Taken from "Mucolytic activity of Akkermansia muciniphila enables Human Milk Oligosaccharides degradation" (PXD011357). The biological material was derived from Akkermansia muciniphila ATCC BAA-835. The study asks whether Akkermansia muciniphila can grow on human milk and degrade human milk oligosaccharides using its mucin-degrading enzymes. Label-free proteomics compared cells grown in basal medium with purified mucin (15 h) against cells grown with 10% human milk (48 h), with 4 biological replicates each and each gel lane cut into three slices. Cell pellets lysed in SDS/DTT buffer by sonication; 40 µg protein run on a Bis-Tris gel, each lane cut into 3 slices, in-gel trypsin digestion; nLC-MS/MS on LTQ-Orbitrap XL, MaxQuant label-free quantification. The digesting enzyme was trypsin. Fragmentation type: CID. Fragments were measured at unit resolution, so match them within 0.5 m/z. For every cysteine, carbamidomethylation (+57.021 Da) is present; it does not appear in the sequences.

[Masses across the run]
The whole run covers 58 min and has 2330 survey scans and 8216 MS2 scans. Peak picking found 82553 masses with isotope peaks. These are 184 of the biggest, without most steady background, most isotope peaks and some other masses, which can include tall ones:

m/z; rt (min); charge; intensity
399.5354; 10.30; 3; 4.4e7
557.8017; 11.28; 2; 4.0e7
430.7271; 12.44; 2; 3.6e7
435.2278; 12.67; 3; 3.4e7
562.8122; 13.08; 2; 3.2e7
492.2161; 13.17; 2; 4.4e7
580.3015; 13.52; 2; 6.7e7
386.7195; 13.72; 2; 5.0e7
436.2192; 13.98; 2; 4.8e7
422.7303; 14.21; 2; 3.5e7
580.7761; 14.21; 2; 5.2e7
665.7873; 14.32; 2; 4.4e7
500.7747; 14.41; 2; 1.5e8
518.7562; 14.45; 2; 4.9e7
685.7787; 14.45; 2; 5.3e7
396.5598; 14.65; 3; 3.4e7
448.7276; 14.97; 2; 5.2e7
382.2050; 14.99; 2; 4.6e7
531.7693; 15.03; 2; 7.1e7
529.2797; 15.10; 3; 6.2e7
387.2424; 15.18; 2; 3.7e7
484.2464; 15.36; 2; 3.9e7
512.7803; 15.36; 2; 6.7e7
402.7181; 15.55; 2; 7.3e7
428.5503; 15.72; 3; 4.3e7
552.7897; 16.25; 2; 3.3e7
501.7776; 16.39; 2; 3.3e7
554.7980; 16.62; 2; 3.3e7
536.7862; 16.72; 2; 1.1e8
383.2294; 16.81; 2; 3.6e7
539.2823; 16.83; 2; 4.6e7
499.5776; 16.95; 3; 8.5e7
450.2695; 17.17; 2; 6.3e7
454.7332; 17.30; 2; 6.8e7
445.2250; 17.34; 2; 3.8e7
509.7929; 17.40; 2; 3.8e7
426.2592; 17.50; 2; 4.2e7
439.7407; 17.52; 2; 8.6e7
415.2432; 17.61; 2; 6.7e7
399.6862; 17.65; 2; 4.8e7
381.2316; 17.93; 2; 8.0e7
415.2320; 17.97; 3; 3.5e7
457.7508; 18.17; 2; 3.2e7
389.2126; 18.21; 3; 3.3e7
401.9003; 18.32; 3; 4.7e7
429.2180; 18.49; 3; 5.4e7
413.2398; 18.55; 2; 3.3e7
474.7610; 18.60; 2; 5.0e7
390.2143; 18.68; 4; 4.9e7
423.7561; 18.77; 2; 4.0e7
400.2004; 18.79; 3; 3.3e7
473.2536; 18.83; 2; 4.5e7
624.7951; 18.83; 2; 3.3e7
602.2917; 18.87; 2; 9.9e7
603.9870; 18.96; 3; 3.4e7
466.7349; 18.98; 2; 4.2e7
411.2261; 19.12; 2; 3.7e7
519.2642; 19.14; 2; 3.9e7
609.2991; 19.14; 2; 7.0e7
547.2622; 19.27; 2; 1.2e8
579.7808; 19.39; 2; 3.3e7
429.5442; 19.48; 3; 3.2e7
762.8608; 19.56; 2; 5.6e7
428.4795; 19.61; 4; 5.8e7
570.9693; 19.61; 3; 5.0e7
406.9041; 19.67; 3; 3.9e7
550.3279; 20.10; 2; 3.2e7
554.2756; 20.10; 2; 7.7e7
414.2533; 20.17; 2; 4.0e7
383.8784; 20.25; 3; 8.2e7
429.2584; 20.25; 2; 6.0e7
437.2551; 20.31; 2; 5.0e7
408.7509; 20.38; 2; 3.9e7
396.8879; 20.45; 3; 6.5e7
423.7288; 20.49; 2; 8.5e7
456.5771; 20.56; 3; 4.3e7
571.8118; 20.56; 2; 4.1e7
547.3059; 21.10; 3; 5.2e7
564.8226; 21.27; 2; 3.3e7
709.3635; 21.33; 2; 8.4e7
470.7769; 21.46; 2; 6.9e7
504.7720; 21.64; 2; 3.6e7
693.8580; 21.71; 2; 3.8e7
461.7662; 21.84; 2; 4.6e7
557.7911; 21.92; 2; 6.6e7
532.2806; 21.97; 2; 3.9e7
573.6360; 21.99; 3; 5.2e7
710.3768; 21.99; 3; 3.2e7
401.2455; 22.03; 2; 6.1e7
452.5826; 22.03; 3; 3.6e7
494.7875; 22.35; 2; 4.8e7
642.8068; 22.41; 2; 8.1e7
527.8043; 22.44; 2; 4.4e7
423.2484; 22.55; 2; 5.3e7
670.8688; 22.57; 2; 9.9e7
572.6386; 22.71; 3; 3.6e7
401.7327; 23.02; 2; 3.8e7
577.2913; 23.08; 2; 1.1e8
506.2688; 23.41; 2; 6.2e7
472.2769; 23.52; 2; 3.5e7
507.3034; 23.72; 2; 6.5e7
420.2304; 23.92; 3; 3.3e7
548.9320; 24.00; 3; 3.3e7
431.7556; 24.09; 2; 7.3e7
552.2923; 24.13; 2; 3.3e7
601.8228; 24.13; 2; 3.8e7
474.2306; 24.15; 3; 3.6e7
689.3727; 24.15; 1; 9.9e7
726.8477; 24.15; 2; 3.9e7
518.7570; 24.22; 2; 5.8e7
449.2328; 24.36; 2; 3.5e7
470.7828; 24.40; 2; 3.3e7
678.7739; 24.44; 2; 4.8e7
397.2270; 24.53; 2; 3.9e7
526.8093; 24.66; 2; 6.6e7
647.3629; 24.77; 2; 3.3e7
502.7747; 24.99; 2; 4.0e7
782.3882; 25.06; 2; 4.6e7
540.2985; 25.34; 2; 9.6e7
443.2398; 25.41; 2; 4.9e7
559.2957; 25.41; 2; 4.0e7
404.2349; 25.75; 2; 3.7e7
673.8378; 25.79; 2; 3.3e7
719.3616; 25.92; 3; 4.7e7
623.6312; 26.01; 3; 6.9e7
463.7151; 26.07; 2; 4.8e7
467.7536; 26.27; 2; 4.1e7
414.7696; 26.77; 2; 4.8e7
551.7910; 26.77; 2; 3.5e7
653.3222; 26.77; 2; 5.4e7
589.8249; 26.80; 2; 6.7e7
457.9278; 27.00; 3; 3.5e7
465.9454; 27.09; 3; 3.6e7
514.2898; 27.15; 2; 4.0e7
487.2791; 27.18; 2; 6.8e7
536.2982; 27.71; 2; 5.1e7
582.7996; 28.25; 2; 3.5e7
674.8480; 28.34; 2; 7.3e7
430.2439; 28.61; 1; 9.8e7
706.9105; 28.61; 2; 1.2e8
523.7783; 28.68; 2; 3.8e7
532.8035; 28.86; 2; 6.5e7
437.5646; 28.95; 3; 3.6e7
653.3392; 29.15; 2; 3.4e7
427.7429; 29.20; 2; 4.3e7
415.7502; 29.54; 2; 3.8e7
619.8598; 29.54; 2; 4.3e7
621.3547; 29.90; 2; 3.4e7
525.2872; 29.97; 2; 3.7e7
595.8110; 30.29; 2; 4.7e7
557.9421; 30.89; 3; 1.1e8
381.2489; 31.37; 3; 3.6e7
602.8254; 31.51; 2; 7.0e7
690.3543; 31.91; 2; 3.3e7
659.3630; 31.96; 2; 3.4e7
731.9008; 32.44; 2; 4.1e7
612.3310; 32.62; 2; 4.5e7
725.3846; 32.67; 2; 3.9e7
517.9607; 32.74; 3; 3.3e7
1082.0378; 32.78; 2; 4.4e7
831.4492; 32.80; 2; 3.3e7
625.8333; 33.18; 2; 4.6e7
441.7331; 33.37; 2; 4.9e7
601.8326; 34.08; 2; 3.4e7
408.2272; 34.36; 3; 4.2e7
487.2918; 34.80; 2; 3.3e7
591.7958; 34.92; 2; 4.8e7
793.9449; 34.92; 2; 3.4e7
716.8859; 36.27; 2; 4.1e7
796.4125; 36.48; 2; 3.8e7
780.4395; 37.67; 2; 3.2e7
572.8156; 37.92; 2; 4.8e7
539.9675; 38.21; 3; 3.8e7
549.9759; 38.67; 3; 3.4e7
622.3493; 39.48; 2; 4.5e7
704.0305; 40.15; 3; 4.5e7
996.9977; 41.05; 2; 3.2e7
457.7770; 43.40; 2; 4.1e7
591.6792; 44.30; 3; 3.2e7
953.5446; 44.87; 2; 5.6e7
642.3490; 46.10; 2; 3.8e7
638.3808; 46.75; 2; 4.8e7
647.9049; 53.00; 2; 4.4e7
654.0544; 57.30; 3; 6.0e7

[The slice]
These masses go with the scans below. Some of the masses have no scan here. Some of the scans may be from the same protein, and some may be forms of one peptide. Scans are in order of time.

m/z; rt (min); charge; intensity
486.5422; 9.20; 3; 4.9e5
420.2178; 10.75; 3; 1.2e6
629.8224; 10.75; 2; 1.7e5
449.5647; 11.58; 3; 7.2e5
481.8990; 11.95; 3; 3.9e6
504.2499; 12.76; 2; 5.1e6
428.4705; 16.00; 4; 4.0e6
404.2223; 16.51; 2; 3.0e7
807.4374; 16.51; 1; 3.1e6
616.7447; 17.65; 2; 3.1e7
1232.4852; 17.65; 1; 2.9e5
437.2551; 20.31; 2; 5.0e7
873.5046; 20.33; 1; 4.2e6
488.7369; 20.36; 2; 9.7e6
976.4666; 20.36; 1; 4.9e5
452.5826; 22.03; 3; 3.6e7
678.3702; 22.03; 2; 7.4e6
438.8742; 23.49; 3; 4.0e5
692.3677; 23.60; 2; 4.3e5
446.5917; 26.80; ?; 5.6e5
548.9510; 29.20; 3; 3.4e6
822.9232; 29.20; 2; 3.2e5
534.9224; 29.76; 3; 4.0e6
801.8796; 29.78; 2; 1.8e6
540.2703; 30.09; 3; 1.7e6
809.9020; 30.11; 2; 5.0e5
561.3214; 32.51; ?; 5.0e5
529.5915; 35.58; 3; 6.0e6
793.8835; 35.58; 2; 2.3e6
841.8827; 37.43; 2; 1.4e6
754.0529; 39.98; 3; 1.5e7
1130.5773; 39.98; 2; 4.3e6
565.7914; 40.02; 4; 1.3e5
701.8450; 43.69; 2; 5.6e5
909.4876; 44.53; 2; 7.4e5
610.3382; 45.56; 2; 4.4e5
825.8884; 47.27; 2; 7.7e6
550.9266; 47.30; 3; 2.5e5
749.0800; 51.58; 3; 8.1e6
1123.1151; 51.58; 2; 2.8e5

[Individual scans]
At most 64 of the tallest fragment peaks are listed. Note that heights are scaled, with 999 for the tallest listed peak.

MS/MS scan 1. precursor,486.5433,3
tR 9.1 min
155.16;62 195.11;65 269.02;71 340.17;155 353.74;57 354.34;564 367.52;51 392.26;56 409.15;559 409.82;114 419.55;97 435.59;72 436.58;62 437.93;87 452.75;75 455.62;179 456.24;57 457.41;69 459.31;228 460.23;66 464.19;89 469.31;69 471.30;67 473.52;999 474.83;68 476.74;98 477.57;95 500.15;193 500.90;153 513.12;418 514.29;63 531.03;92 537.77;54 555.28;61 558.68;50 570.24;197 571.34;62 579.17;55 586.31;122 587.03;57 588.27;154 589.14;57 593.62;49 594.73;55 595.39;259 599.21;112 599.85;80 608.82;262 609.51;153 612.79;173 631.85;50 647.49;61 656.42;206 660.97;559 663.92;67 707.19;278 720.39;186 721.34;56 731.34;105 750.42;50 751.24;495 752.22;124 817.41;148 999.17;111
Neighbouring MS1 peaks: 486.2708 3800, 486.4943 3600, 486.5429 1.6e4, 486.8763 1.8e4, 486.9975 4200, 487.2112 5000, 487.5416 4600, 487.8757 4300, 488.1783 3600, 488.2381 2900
Top hit: HMEDGHYEPQSK - near certain
Fragment matches:
459.31,y4
588.27,y5
751.24,y6
473.52,y8 2+
531.03,y9 2+
595.39,y10 2+
660.97,y11 2+
269.02,b2
513.12,b4
707.19,b6
999.17,b8
500.15,b8 2+
612.79,b10 2+
409.15,b10 3+
656.42,b11 2+
437.93,b11 3+
464.19,y8-H2O 2+
586.31,y10-H2O 2+
354.34,b6 2+ or y9 3+
570.24,b5 or y5-H2O
460.23,y4 13C
514.29,b4 13C
589.14,y5 13C
752.22,y6 13C

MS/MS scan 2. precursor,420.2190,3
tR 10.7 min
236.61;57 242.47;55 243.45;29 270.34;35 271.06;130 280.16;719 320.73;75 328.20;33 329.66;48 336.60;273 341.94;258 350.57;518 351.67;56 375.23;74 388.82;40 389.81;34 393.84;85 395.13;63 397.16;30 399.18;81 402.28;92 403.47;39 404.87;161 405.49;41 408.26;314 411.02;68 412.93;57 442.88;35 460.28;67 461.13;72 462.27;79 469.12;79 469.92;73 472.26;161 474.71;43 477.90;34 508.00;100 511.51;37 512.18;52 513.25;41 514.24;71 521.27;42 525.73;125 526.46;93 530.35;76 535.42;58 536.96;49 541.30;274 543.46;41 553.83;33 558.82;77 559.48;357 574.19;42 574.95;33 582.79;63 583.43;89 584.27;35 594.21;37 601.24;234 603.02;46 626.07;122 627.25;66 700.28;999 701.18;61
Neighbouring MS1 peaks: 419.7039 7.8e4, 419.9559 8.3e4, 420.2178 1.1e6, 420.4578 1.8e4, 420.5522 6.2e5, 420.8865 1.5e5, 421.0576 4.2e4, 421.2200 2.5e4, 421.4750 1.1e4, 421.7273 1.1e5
Top hit: GNDKGEVPSTVR - very likely
Fragment matches:
375.23,y3
462.27,y4
559.48,y5
280.16,y5 2+
472.26,b5
601.24,b6
700.28,b7
350.57,b7 2+
399.18,b8 2+
541.30,y5-H2O
397.16,b4-H2O
701.18,b7 13C

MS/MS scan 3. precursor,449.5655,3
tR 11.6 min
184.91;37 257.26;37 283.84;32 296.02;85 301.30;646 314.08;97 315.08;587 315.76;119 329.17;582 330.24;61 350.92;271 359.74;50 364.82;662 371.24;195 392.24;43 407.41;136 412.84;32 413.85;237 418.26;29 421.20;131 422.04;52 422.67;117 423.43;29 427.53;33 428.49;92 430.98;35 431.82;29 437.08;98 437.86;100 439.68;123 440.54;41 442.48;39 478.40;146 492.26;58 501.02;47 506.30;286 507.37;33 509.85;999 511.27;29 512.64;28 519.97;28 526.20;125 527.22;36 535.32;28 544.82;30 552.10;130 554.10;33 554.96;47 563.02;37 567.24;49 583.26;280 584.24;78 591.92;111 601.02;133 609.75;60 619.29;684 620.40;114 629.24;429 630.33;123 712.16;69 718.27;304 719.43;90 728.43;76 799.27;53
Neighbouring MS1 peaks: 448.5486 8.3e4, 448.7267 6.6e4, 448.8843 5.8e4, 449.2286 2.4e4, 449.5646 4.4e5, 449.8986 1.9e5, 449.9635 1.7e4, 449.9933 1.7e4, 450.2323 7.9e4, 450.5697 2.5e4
Top hit: GRDYHVINSTGK - near certain
Fragment matches:
392.24,y4
506.30,y5
619.29,y6
718.27,y7
359.74,y7 2+
428.49,y8 2+
509.85,y9 2+
567.24,y10 2+
329.17,b3
492.26,b4
629.24,b5
315.08,b5 2+
728.43,b6
364.82,b6 2+
421.20,b7 2+
478.40,b8 2+
601.02,b11 2+
591.92,b11-H2O 2+
301.30,a3 or y6-H2O 2+
507.37,y5 13C
620.40,y6 13C
630.33,b5 13C
719.43,y7 13C

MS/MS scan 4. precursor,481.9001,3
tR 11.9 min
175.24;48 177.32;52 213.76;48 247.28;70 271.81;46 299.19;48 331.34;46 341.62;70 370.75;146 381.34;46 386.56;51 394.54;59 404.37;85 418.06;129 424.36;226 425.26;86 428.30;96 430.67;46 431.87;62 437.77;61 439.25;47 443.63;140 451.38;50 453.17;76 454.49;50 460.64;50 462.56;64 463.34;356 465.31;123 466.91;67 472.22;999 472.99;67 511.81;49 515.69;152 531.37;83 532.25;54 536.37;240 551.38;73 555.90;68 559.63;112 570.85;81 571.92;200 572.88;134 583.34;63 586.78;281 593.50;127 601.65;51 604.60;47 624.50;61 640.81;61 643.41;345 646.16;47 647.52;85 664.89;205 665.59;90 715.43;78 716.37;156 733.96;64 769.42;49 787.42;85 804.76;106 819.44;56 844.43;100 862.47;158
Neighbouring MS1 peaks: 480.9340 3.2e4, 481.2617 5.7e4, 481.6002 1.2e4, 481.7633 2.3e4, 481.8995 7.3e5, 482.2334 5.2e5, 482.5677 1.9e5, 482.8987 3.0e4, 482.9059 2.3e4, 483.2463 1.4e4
Top hit: no peptide assigned

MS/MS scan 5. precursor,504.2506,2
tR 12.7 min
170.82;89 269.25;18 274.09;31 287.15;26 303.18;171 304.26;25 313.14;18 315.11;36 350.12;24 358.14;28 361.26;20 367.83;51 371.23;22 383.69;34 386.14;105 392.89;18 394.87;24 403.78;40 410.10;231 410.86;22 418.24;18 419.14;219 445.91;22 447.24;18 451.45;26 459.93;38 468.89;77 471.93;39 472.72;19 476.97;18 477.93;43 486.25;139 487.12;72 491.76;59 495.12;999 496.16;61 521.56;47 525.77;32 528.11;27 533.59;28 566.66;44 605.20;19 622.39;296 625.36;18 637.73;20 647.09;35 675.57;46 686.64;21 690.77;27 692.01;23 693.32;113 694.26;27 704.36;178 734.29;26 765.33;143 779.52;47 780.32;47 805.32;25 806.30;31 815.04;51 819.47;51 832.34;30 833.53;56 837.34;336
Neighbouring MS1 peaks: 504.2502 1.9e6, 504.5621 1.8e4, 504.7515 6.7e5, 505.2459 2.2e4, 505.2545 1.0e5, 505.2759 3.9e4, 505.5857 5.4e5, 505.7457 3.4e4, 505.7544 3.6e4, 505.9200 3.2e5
Top hit: GIGSATCSVR - toss-up; or GLGSATCSVR - toss-up
Mass alone cannot separate the I and L versions.
Fragment matches for the leading candidate:
274.09,y2
361.26,y3
622.39,y5
693.32,y6
780.32,y7
837.34,y8
419.14,y8 2+
170.82,b2
315.11,b4
386.14,b5
734.29,b8
833.53,b9
410.10,y8-H2O 2+
287.15,a4
495.12,parent-H2O 2+
694.26,y6 13C

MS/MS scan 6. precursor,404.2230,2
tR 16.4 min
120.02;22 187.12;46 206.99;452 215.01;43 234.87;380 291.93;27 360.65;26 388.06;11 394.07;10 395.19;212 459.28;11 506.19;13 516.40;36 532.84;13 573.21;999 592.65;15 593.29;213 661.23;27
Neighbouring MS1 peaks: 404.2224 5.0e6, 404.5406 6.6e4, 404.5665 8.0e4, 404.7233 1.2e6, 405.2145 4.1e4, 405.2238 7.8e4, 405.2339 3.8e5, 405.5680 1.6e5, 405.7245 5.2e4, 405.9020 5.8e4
Top hit: SFGGAQLK - near certain
Fragment matches:
388.06,y3
516.40,y5
573.21,y6
360.65,y7 2+
234.87,b2
291.93,b3
661.23,b7
206.99,a2
395.19,parent-H2O 2+
120.02,imm. F

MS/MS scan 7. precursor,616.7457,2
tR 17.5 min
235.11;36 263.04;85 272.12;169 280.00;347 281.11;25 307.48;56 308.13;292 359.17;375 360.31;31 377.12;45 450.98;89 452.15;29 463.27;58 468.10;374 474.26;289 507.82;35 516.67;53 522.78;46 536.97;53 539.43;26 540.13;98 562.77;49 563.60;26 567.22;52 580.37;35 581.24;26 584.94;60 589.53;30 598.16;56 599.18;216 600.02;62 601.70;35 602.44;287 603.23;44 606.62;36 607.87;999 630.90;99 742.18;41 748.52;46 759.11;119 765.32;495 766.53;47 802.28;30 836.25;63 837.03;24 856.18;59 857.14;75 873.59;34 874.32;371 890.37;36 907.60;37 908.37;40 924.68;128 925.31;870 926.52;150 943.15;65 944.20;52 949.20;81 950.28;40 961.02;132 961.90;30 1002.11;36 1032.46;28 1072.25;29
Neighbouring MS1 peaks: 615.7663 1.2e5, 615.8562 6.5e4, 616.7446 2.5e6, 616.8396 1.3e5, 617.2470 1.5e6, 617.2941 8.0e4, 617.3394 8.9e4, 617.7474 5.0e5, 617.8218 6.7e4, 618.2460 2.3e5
Top hit: CFCYQDSPR - near certain
Fragment matches:
272.12,y2
359.17,y3
474.26,y4
602.44,y5
765.32,y6
925.31,y7
308.13,b2
468.10,b3
759.11,b5
874.32,b6
908.37,y7-NH3
742.18,b5-NH3
856.18,b6-H2O
857.14,b6-NH3
280.00,a2
607.87,parent-H2O 2+
360.31,y3 13C

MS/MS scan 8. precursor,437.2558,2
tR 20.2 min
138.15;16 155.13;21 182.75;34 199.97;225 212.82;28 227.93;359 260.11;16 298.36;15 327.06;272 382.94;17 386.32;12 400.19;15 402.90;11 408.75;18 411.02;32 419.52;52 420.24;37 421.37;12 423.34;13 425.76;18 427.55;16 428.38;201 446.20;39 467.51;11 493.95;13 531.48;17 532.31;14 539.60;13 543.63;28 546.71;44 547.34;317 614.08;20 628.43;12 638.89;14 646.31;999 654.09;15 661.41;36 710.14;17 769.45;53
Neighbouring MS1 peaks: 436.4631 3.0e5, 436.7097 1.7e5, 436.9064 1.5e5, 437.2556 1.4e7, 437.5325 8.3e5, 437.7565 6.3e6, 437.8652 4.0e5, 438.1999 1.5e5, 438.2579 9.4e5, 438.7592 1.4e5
Top hit: NLVTGEIK - near certain
Fragment matches:
446.20,y4
547.34,y5
646.31,y6
227.93,b2
327.06,b3
411.02,b4-NH3
199.97,a2
428.38,parent-H2O 2+

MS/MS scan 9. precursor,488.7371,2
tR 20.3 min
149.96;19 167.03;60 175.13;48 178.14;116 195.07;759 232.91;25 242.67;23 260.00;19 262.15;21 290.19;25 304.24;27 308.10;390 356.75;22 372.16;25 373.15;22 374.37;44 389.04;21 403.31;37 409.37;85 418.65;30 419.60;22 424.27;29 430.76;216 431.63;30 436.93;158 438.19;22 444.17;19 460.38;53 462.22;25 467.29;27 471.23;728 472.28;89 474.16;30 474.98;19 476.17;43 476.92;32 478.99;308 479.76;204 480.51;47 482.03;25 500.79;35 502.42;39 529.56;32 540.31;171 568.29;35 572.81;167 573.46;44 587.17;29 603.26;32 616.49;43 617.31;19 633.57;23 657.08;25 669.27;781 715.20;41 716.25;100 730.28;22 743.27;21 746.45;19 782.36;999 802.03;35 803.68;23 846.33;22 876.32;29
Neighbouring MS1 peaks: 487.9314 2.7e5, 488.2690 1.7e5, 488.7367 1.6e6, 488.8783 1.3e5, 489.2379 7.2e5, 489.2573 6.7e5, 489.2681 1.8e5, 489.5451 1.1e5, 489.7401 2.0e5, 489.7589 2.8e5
Top hit: GHIEMFSR - near certain
Fragment matches:
175.13,y1
262.15,y2
409.37,y3
540.31,y4
669.27,y5
782.36,y6
195.07,b2
308.10,b3
568.29,b5
715.20,b6
290.19,b3-H2O
167.03,a2

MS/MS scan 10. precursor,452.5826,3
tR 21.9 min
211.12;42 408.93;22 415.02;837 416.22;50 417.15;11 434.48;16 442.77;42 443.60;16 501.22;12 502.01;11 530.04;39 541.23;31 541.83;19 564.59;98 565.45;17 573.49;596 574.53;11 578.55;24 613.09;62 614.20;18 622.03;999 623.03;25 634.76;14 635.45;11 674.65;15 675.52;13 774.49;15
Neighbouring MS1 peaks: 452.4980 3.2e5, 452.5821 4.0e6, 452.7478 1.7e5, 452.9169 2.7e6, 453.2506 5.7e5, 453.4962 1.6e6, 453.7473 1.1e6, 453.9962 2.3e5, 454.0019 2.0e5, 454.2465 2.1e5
Top hit: IPSGPIQDKWSK - very likely
Fragment matches:
530.04,y9 2+
573.49,y10 2+
622.03,y11 2+
415.02,y11 3+
211.12,b2
564.59,y10-H2O 2+

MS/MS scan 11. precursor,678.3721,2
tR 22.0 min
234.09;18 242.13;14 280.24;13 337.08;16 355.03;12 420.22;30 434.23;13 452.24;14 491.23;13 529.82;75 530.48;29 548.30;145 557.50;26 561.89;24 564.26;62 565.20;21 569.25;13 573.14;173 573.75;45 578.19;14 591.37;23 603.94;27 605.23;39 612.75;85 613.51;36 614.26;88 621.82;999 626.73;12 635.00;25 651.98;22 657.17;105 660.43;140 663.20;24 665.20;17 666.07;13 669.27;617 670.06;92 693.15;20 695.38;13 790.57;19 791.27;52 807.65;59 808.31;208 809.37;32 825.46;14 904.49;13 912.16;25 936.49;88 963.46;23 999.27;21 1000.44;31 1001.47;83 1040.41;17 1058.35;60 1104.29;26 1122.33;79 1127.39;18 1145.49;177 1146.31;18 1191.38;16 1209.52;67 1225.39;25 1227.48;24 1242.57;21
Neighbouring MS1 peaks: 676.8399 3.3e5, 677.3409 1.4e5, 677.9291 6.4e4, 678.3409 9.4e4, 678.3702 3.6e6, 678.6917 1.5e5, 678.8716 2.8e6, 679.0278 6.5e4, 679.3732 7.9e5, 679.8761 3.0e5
The same neutral mass as scan 10, in a different charge state and at about the same time. Shared peaks include that scan's y9 2+, y10 2+ and y11 2+.
Top hit: IPSGPIQDKWSK - near certain
Fragment matches:
234.09,y2
420.22,y3
548.30,y4
663.20,y5
1001.47,y8
1058.35,y9
529.82,y9 2+
1145.49,y10
573.14,y10 2+
1242.57,y11
621.82,y11 2+
565.20,b6
808.31,b8
936.49,b9
1209.52,b11
605.23,b11 2+
612.75,y11-H2O 2+
669.27,parent-H2O 2+
809.37,b8 13C
1146.31,y10 13C

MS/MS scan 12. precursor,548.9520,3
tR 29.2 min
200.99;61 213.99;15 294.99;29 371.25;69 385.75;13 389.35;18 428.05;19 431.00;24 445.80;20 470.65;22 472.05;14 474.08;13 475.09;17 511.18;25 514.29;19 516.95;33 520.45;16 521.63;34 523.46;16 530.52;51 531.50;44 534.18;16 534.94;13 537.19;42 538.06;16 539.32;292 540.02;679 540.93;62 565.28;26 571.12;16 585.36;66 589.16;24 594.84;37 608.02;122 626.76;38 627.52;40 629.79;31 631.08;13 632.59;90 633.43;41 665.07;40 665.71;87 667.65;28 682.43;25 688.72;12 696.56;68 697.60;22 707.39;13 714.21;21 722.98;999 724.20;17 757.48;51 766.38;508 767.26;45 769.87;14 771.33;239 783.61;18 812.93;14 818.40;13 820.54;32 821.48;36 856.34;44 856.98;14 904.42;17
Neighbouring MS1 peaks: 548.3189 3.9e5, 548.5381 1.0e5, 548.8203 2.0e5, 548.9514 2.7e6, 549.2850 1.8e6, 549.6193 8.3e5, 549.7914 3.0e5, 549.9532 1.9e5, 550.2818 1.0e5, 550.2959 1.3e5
Top hit: LSDDLCSLRPDVVR - near certain
Fragment matches:
585.36,y5
608.02,y10 2+
665.71,y11 2+
722.98,y12 2+
766.38,y13 2+
200.99,b2

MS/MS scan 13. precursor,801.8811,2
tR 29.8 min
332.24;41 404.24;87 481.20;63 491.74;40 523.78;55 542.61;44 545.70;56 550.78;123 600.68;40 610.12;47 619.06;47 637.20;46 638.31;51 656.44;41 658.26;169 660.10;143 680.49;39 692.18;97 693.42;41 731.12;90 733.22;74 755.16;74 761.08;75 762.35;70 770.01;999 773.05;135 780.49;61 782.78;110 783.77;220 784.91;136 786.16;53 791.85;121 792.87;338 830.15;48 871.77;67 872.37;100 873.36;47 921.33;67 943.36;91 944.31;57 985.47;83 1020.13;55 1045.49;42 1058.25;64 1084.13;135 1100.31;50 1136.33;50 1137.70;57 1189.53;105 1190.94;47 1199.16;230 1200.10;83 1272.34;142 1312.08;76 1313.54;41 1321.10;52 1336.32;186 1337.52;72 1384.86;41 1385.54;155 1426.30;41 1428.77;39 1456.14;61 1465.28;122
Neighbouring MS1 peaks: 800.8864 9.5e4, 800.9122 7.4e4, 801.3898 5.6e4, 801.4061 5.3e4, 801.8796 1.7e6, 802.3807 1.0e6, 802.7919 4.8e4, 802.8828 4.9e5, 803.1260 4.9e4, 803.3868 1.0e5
Top hit: HEM[+15.9949]MDLVLVDGEAK - very likely; or HEMM[+15.9949]DLVLVDGEAK - long shot
The doubt is over which residue is modified.
Fragment matches for the leading candidate:
404.24,y4
731.12,y7
830.15,y8
943.36,y9
1058.25,y10
1189.53,y11
1336.32,y12
1465.28,y13
733.22,y13 2+
660.10,b5
773.05,b6
872.37,b7
985.47,b8
1084.13,b9
1199.16,b10
1385.54,b12
755.16,b6-H2O
792.87,parent-H2O 2+
873.36,b7 13C
944.31,y9 13C
1200.10,b10 13C

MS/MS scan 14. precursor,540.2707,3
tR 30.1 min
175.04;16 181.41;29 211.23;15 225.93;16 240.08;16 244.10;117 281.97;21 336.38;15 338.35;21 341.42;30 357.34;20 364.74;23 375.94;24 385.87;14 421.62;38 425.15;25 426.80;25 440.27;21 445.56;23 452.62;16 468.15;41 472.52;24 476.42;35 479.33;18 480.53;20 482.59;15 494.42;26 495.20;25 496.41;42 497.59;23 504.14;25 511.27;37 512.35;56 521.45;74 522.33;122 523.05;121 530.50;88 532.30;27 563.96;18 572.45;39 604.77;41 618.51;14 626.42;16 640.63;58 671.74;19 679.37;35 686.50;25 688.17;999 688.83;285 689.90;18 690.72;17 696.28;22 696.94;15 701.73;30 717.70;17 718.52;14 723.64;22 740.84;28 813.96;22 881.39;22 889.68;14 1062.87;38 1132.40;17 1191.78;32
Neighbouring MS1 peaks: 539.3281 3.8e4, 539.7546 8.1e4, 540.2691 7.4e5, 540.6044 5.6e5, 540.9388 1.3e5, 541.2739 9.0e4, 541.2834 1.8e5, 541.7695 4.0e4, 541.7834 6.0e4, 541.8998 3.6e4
Top hit: SPEGGSLFDLEKDPK - very likely
Fragment matches:
244.10,y2
496.41,y8 2+
1191.78,y10
688.17,b13 2+

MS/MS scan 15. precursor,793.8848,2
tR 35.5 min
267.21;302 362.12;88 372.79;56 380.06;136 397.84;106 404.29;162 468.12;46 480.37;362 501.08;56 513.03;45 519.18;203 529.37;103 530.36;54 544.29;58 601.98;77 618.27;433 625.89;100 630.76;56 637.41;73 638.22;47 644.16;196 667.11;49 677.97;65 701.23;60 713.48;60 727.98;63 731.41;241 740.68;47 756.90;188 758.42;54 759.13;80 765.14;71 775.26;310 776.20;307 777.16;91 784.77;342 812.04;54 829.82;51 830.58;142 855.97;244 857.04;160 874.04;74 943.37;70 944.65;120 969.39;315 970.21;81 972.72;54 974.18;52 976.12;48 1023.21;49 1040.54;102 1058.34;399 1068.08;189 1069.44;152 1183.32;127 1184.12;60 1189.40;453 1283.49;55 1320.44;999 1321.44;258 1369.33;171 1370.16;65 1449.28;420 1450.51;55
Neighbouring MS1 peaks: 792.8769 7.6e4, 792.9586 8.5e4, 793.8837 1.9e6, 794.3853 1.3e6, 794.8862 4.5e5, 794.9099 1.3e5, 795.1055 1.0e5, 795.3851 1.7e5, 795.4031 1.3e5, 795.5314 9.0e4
Relative to scan 13, the neutral mass is about 15.99 Da lighter. Shared peaks include that scan's y4, y7, y9, y10 and y11. Shifted by that mass: that scan's b5 to 644.16, b6 to 756.90, b7 to 855.97, b8 to 969.39, b9 to 1068.08.
Top hit: HEMMDLVLVDGEAK - near certain
Fragment matches:
404.29,y4
519.18,y5
618.27,y6
731.41,y7
943.37,y9
1058.34,y10
1189.40,y11
1320.44,y12
1449.28,y13
267.21,b2
397.84,b3
644.16,b5
756.90,b6
855.97,b7
969.39,b8
1068.08,b9
1183.32,b10
1369.33,b12
380.06,b3-H2O
625.89,b5-H2O
784.77,parent-H2O 2+
857.04,b7 13C
970.21,b8 13C
1321.44,y12 13C
1370.16,b12 13C

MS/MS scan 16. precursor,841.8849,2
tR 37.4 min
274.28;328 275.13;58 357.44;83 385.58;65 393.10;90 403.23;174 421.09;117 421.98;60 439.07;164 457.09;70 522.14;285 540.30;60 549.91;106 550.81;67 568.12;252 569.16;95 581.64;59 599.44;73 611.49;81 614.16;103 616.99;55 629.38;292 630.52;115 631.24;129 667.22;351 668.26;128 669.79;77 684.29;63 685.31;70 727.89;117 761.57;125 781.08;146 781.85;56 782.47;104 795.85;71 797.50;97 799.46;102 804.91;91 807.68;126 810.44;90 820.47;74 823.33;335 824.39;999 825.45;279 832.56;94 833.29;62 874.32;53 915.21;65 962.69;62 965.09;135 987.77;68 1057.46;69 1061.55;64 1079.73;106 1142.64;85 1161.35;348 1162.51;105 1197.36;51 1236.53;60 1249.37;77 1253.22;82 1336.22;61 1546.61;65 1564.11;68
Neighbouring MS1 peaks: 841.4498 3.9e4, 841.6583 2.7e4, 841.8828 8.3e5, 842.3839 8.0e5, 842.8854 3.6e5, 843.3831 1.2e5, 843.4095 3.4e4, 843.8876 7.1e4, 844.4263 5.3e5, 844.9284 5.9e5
Top hit: M[+15.9949]INFPVSDWM[+15.9949]PDAK - very likely
Fragment matches:
965.09,y8
1161.35,y10
522.14,b4
1253.22,b10
1236.53,b10-NH3
832.56,parent-H2O 2+
1162.51,y10 13C

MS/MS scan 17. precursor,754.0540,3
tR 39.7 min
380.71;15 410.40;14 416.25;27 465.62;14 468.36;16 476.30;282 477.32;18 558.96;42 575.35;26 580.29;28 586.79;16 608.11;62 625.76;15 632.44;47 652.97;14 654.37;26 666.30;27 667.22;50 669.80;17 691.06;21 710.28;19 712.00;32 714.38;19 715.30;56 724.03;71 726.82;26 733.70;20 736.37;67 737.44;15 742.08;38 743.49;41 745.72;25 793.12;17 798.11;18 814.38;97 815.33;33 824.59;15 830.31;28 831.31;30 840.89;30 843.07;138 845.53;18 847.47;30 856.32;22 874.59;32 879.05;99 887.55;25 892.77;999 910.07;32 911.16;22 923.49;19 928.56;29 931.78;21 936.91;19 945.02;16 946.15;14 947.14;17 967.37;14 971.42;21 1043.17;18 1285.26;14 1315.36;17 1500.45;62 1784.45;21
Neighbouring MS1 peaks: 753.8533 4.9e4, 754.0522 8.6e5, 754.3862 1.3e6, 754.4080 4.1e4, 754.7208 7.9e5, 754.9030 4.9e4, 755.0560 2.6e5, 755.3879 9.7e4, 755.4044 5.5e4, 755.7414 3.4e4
Top hit: LAEVSSNIIDQCVAQGVPFGR - very likely
Fragment matches:
476.30,y4
575.35,y5
632.44,y6
831.31,y8
416.25,y8 2+
667.22,y12 2+
724.03,y13 2+
814.38,b8
843.07,b16 2+
892.77,b17 2+
477.32,y4 13C
815.33,b8 13C

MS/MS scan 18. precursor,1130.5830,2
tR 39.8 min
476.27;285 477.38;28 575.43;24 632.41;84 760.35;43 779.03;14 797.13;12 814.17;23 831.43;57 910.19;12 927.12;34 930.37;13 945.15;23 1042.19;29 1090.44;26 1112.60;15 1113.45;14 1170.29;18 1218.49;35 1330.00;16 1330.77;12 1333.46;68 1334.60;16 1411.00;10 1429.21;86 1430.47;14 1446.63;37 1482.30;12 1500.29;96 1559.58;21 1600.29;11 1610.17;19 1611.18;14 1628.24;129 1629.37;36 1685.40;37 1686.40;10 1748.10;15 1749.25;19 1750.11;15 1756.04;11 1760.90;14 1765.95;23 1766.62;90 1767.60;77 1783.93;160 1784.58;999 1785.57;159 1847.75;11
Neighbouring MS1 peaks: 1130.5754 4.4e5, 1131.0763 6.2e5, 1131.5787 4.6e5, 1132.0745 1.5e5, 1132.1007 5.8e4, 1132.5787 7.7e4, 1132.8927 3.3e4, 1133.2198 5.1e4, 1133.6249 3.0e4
The same neutral mass as scan 17, at another charge and at about the same time. Shared peaks include scan 17's y4, y5, y6 and y8.
Top hit: LAEVSSNIIDQCVAQGVPFGR - very likely
Fragment matches:
476.27,y4
575.43,y5
632.41,y6
760.35,y7
831.43,y8
930.37,y9
1090.44,y10
1218.49,y11
1333.46,y12
1446.63,y13
1559.58,y14
1042.19,b10
1500.29,b14
1784.58,b17
1766.62,b17-H2O
477.38,y4 13C
1334.60,y12 13C
1785.57,b17 13C

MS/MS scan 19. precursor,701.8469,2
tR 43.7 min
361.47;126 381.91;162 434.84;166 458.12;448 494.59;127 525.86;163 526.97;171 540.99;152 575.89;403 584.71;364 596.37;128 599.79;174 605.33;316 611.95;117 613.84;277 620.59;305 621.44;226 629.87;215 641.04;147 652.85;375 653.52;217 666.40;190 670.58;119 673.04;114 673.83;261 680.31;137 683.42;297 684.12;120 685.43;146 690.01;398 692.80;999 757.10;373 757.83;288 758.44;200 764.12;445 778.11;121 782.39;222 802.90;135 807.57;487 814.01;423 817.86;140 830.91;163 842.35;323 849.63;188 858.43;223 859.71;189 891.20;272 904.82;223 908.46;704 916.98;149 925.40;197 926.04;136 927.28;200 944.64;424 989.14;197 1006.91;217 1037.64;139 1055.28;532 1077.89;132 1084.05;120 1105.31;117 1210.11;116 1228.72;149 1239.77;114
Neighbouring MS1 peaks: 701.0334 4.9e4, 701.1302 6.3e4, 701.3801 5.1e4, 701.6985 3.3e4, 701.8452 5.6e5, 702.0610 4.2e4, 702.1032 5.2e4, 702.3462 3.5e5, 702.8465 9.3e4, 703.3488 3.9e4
Top hit: YALFTGEYPWR - near certain
Fragment matches:
458.12,y3
807.57,y6
908.46,y7
1055.28,y8
584.71,y9 2+
1239.77,y10
620.59,y10 2+
596.37,b5
653.52,b6
782.39,b7
1228.72,b10
692.80,parent-H2O 2+

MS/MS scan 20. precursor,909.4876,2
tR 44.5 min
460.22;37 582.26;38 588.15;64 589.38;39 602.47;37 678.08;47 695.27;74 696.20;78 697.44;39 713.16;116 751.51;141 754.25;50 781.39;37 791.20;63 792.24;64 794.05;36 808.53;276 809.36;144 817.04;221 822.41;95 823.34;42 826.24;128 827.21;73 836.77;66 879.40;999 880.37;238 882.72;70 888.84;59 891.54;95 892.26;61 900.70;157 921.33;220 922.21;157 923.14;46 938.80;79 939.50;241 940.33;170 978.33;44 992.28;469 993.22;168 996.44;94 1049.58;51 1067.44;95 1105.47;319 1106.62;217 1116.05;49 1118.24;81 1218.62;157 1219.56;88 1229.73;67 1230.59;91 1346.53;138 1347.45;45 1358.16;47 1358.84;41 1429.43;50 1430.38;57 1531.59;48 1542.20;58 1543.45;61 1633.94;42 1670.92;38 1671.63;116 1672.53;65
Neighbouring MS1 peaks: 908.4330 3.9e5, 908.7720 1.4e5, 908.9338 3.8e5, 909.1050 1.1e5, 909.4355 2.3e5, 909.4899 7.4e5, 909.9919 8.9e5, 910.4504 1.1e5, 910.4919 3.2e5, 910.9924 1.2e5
Top hit: GQTGQQLLLGAYQALEK - very likely
Fragment matches:
460.22,y4
588.15,y5
751.51,y6
822.41,y7
879.40,y8
992.28,y9
1105.47,y10
1218.62,y11
1346.53,y12
1531.59,y14
817.04,y15 2+
713.16,b7
826.24,b8
939.50,b9
996.44,b10
1067.44,b11
1230.59,b12
1429.43,b14
1671.63,b16
582.26,b6-H2O
695.27,b7-H2O
696.20,b7-NH3
921.33,b9-H2O
978.33,b10-H2O
1049.58,b11-H2O
900.70,parent-H2O 2+
823.34,y7 13C
827.21,b8 13C
880.37,y8 13C
922.21,b9-H2O 13C
940.33,b9 13C
993.22,y9 13C
1106.62,y10 13C
1219.56,y11 13C
1347.45,y12 13C
1672.53,b16 13C

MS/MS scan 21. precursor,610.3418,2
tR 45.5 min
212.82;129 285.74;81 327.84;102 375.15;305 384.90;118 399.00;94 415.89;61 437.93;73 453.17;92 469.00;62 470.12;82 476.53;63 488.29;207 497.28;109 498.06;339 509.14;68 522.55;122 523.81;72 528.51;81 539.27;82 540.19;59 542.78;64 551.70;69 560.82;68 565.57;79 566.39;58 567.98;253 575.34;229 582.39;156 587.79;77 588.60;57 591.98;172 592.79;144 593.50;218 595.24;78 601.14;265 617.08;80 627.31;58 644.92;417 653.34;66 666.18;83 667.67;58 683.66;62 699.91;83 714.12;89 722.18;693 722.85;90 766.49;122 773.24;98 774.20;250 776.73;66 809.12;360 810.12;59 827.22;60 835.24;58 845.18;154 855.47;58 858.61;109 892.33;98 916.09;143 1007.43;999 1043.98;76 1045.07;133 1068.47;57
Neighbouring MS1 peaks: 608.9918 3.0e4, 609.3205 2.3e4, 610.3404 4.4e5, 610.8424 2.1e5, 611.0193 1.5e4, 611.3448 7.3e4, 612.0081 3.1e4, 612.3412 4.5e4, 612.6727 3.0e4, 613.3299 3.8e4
Top hit: VLDGLFSLAER - near certain
Fragment matches:
375.15,y3
722.18,y6
835.24,y7
892.33,y8
1007.43,y9
560.82,y10 2+
212.82,b2
327.84,b3
384.90,b4
498.06,b5
644.92,b6
845.18,b8
916.09,b9
714.12,b7-H2O
827.22,b8-H2O
617.08,a6
470.12,y4-H2O or a5
601.14,parent-H2O 2+

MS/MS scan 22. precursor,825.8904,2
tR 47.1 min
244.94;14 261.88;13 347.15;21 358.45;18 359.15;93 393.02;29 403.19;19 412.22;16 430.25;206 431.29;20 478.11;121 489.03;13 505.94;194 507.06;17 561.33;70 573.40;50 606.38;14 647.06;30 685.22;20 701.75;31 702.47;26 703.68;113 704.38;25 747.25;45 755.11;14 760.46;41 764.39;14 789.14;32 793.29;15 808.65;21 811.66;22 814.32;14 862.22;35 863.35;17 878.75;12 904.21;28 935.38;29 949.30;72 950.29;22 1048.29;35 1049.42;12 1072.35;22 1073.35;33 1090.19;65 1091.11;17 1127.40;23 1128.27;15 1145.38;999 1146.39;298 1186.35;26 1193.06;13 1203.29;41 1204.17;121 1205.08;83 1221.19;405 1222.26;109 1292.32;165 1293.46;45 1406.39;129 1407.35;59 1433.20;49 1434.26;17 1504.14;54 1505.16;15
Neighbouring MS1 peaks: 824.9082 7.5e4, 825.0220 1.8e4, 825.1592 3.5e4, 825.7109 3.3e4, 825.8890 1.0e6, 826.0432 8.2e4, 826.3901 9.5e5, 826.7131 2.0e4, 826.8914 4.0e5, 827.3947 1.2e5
Top hit: MINFPVSDWMPDAK - near certain
Fragment matches:
430.25,y4
561.33,y5
747.25,y6
862.22,y7
949.30,y8
1048.29,y9
1145.38,y10
573.40,y10 2+
1292.32,y11
1406.39,y12
703.68,y12 2+
760.46,y13 2+
359.15,b3
505.94,b4
789.14,b7
904.21,b8
1090.19,b9
1221.19,b10
1127.40,y10-H2O
1072.35,b9-H2O
1073.35,b9-NH3
1203.29,b10-H2O
1204.17,b10-NH3
478.11,a4
431.29,y4 13C
507.06,b4 13C
863.35,y7 13C
950.29,y8 13C
1049.42,y9 13C
1091.11,b9 13C
1146.39,y10 13C
1205.08,b10-NH3 13C
1222.26,b10 13C
1293.46,y11 13C
1407.35,y12 13C

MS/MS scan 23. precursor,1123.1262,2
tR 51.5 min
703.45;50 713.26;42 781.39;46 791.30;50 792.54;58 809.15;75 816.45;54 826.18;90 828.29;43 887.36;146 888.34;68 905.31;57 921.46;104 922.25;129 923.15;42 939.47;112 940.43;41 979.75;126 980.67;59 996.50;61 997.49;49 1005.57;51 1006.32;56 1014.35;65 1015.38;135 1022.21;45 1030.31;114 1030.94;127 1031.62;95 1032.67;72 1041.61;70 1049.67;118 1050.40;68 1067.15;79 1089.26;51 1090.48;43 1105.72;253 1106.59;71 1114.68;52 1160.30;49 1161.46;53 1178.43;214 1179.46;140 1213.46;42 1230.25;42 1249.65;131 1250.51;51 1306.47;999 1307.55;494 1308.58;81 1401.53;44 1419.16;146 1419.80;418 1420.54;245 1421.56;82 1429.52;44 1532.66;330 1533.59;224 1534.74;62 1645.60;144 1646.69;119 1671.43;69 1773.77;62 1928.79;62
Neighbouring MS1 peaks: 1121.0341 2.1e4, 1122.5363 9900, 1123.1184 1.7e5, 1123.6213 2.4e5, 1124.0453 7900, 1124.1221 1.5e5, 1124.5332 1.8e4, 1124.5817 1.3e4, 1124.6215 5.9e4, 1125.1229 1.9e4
Compared with scan 20, this peptide measures about 427.28 Da heavier. Shared peaks include scan 20's b7, b8, b9, b10 and b14. Shifted by that mass: scan 20's y4 to 887.36 (y8 here), y5 to 1015.38 (y9 here), y6 to 1178.43 (y10 here), y7 to 1249.65 (y11 here), y8 to 1306.47 (y12 here).
Top hit: GQTGQQLLLGAYQALEKEVAK - very likely
Fragment matches:
703.45,y6
816.45,y7
887.36,y8
1015.38,y9
1178.43,y10
1249.65,y11
1306.47,y12
1419.80,y13
1532.66,y14
1645.60,y15
1773.77,y16
979.75,y18 2+
1030.94,y19 2+
713.26,b7
826.18,b8
939.47,b9
996.50,b10
1429.52,b14
1928.79,b18
1160.30,y10-H2O
1161.46,y10-NH3
809.15,b8-NH3
921.46,b9-H2O
922.25,b9-NH3
1050.40,b11-NH3
1213.46,b12-NH3
888.34,y8 13C
923.15,b9-NH3 13C
940.43,b9 13C
1179.46,y10 13C
1250.51,y11 13C
1307.55,y12 13C
1533.59,y14 13C
1646.69,y15 13C

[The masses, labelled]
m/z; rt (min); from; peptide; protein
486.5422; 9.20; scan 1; HMEDGHYEPQSK; rnr
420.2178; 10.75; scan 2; GNDKGEVPSTVR; rnr
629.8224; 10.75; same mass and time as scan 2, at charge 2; GNDKGEVPSTVR; rnr
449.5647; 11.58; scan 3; GRDYHVINSTGK; Sulfatase (B2ULS2)
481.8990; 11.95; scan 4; no label; -
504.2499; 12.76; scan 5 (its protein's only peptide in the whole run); GIGSATCSVR (I or L uncertain); Lipoprotein (B2UMY9) (rests on one peptide)
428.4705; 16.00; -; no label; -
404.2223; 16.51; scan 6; SFGGAQLK; succinate dehydrogenase (B2UQS9)
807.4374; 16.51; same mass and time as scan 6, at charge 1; SFGGAQLK; succinate dehydrogenase (B2UQS9)
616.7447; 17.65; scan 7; CFCYQDSPR; succinate dehydrogenase (B2UQS9)
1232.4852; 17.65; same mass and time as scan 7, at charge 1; CFCYQDSPR; succinate dehydrogenase (B2UQS9)
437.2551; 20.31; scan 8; NLVTGEIK; succinate dehydrogenase (B2UQS9)
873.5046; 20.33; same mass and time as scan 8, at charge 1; NLVTGEIK; succinate dehydrogenase (B2UQS9)
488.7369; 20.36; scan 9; GHIEMFSR; succinate dehydrogenase (B2UQS9)
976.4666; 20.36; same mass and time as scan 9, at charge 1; GHIEMFSR; succinate dehydrogenase (B2UQS9)
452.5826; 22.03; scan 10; IPSGPIQDKWSK; succinate dehydrogenase (B2UQS9)
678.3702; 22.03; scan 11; IPSGPIQDKWSK; succinate dehydrogenase (B2UQS9)
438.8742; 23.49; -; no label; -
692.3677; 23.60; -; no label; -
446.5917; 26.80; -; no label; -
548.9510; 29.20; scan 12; LSDDLCSLRPDVVR; rnr
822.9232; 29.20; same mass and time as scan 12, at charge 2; LSDDLCSLRPDVVR; rnr
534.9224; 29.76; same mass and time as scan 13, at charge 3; HEM[+15.9949]MDLVLVDGEAK (site uncertain); succinate dehydrogenase (B2UQS9)
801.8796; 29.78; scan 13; HEM[+15.9949]MDLVLVDGEAK (site uncertain); succinate dehydrogenase (B2UQS9)
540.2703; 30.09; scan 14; SPEGGSLFDLEKDPK; Sulfatase (B2ULS2)
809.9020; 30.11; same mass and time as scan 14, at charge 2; SPEGGSLFDLEKDPK; Sulfatase (B2ULS2)
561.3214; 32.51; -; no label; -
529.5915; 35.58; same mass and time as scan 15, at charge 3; HEMMDLVLVDGEAK; succinate dehydrogenase (B2UQS9)
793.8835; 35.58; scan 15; HEMMDLVLVDGEAK; succinate dehydrogenase (B2UQS9)
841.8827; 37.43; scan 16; M[+15.9949]INFPVSDWM[+15.9949]PDAK; succinate dehydrogenase (B2UQS9)
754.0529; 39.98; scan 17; LAEVSSNIIDQCVAQGVPFGR; succinate dehydrogenase (B2UQS9)
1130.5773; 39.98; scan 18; LAEVSSNIIDQCVAQGVPFGR; succinate dehydrogenase (B2UQS9)
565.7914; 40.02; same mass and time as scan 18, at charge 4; LAEVSSNIIDQCVAQGVPFGR; succinate dehydrogenase (B2UQS9)
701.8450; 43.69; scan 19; YALFTGEYPWR; Sulfatase (B2ULS2)
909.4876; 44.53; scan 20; GQTGQQLLLGAYQALEK; succinate dehydrogenase (B2UQS9)
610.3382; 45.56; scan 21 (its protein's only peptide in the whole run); VLDGLFSLAER; oligopeptidase A (B2UP79) (rests on one peptide)
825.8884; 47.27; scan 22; MINFPVSDWMPDAK; succinate dehydrogenase (B2UQS9)
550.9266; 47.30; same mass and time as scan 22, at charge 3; MINFPVSDWMPDAK; succinate dehydrogenase (B2UQS9)
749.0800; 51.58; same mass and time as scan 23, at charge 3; GQTGQQLLLGAYQALEKEVAK; succinate dehydrogenase (B2UQS9)
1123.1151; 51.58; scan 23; GQTGQQLLLGAYQALEKEVAK; succinate dehydrogenase (B2UQS9)

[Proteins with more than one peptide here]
- Scans 1, 2 and 12: 3 peptides of Ribonuclease R (rnr, B2UQL2). These scans cover residues 12-23, 350-363 and 405-416 of its 756 residues.
- Scans 3, 14 and 19: 3 peptides of Sulfatase (Amuc_0121, B2ULS2). These scans cover residues 83-93, 428-439 and 471-485 of its 526 residues.
- Scans 6, 7, 8, 9, 10, 11, 13, 15, 16, 17, 18, 20, 22 and 23: 10 peptides of succinate dehydrogenase (Amuc_0985, B2UQS9). These scans cover residues 1-26, 69-77, 124-144, 154-161, 168-210 and 216-223 of its 652 residues.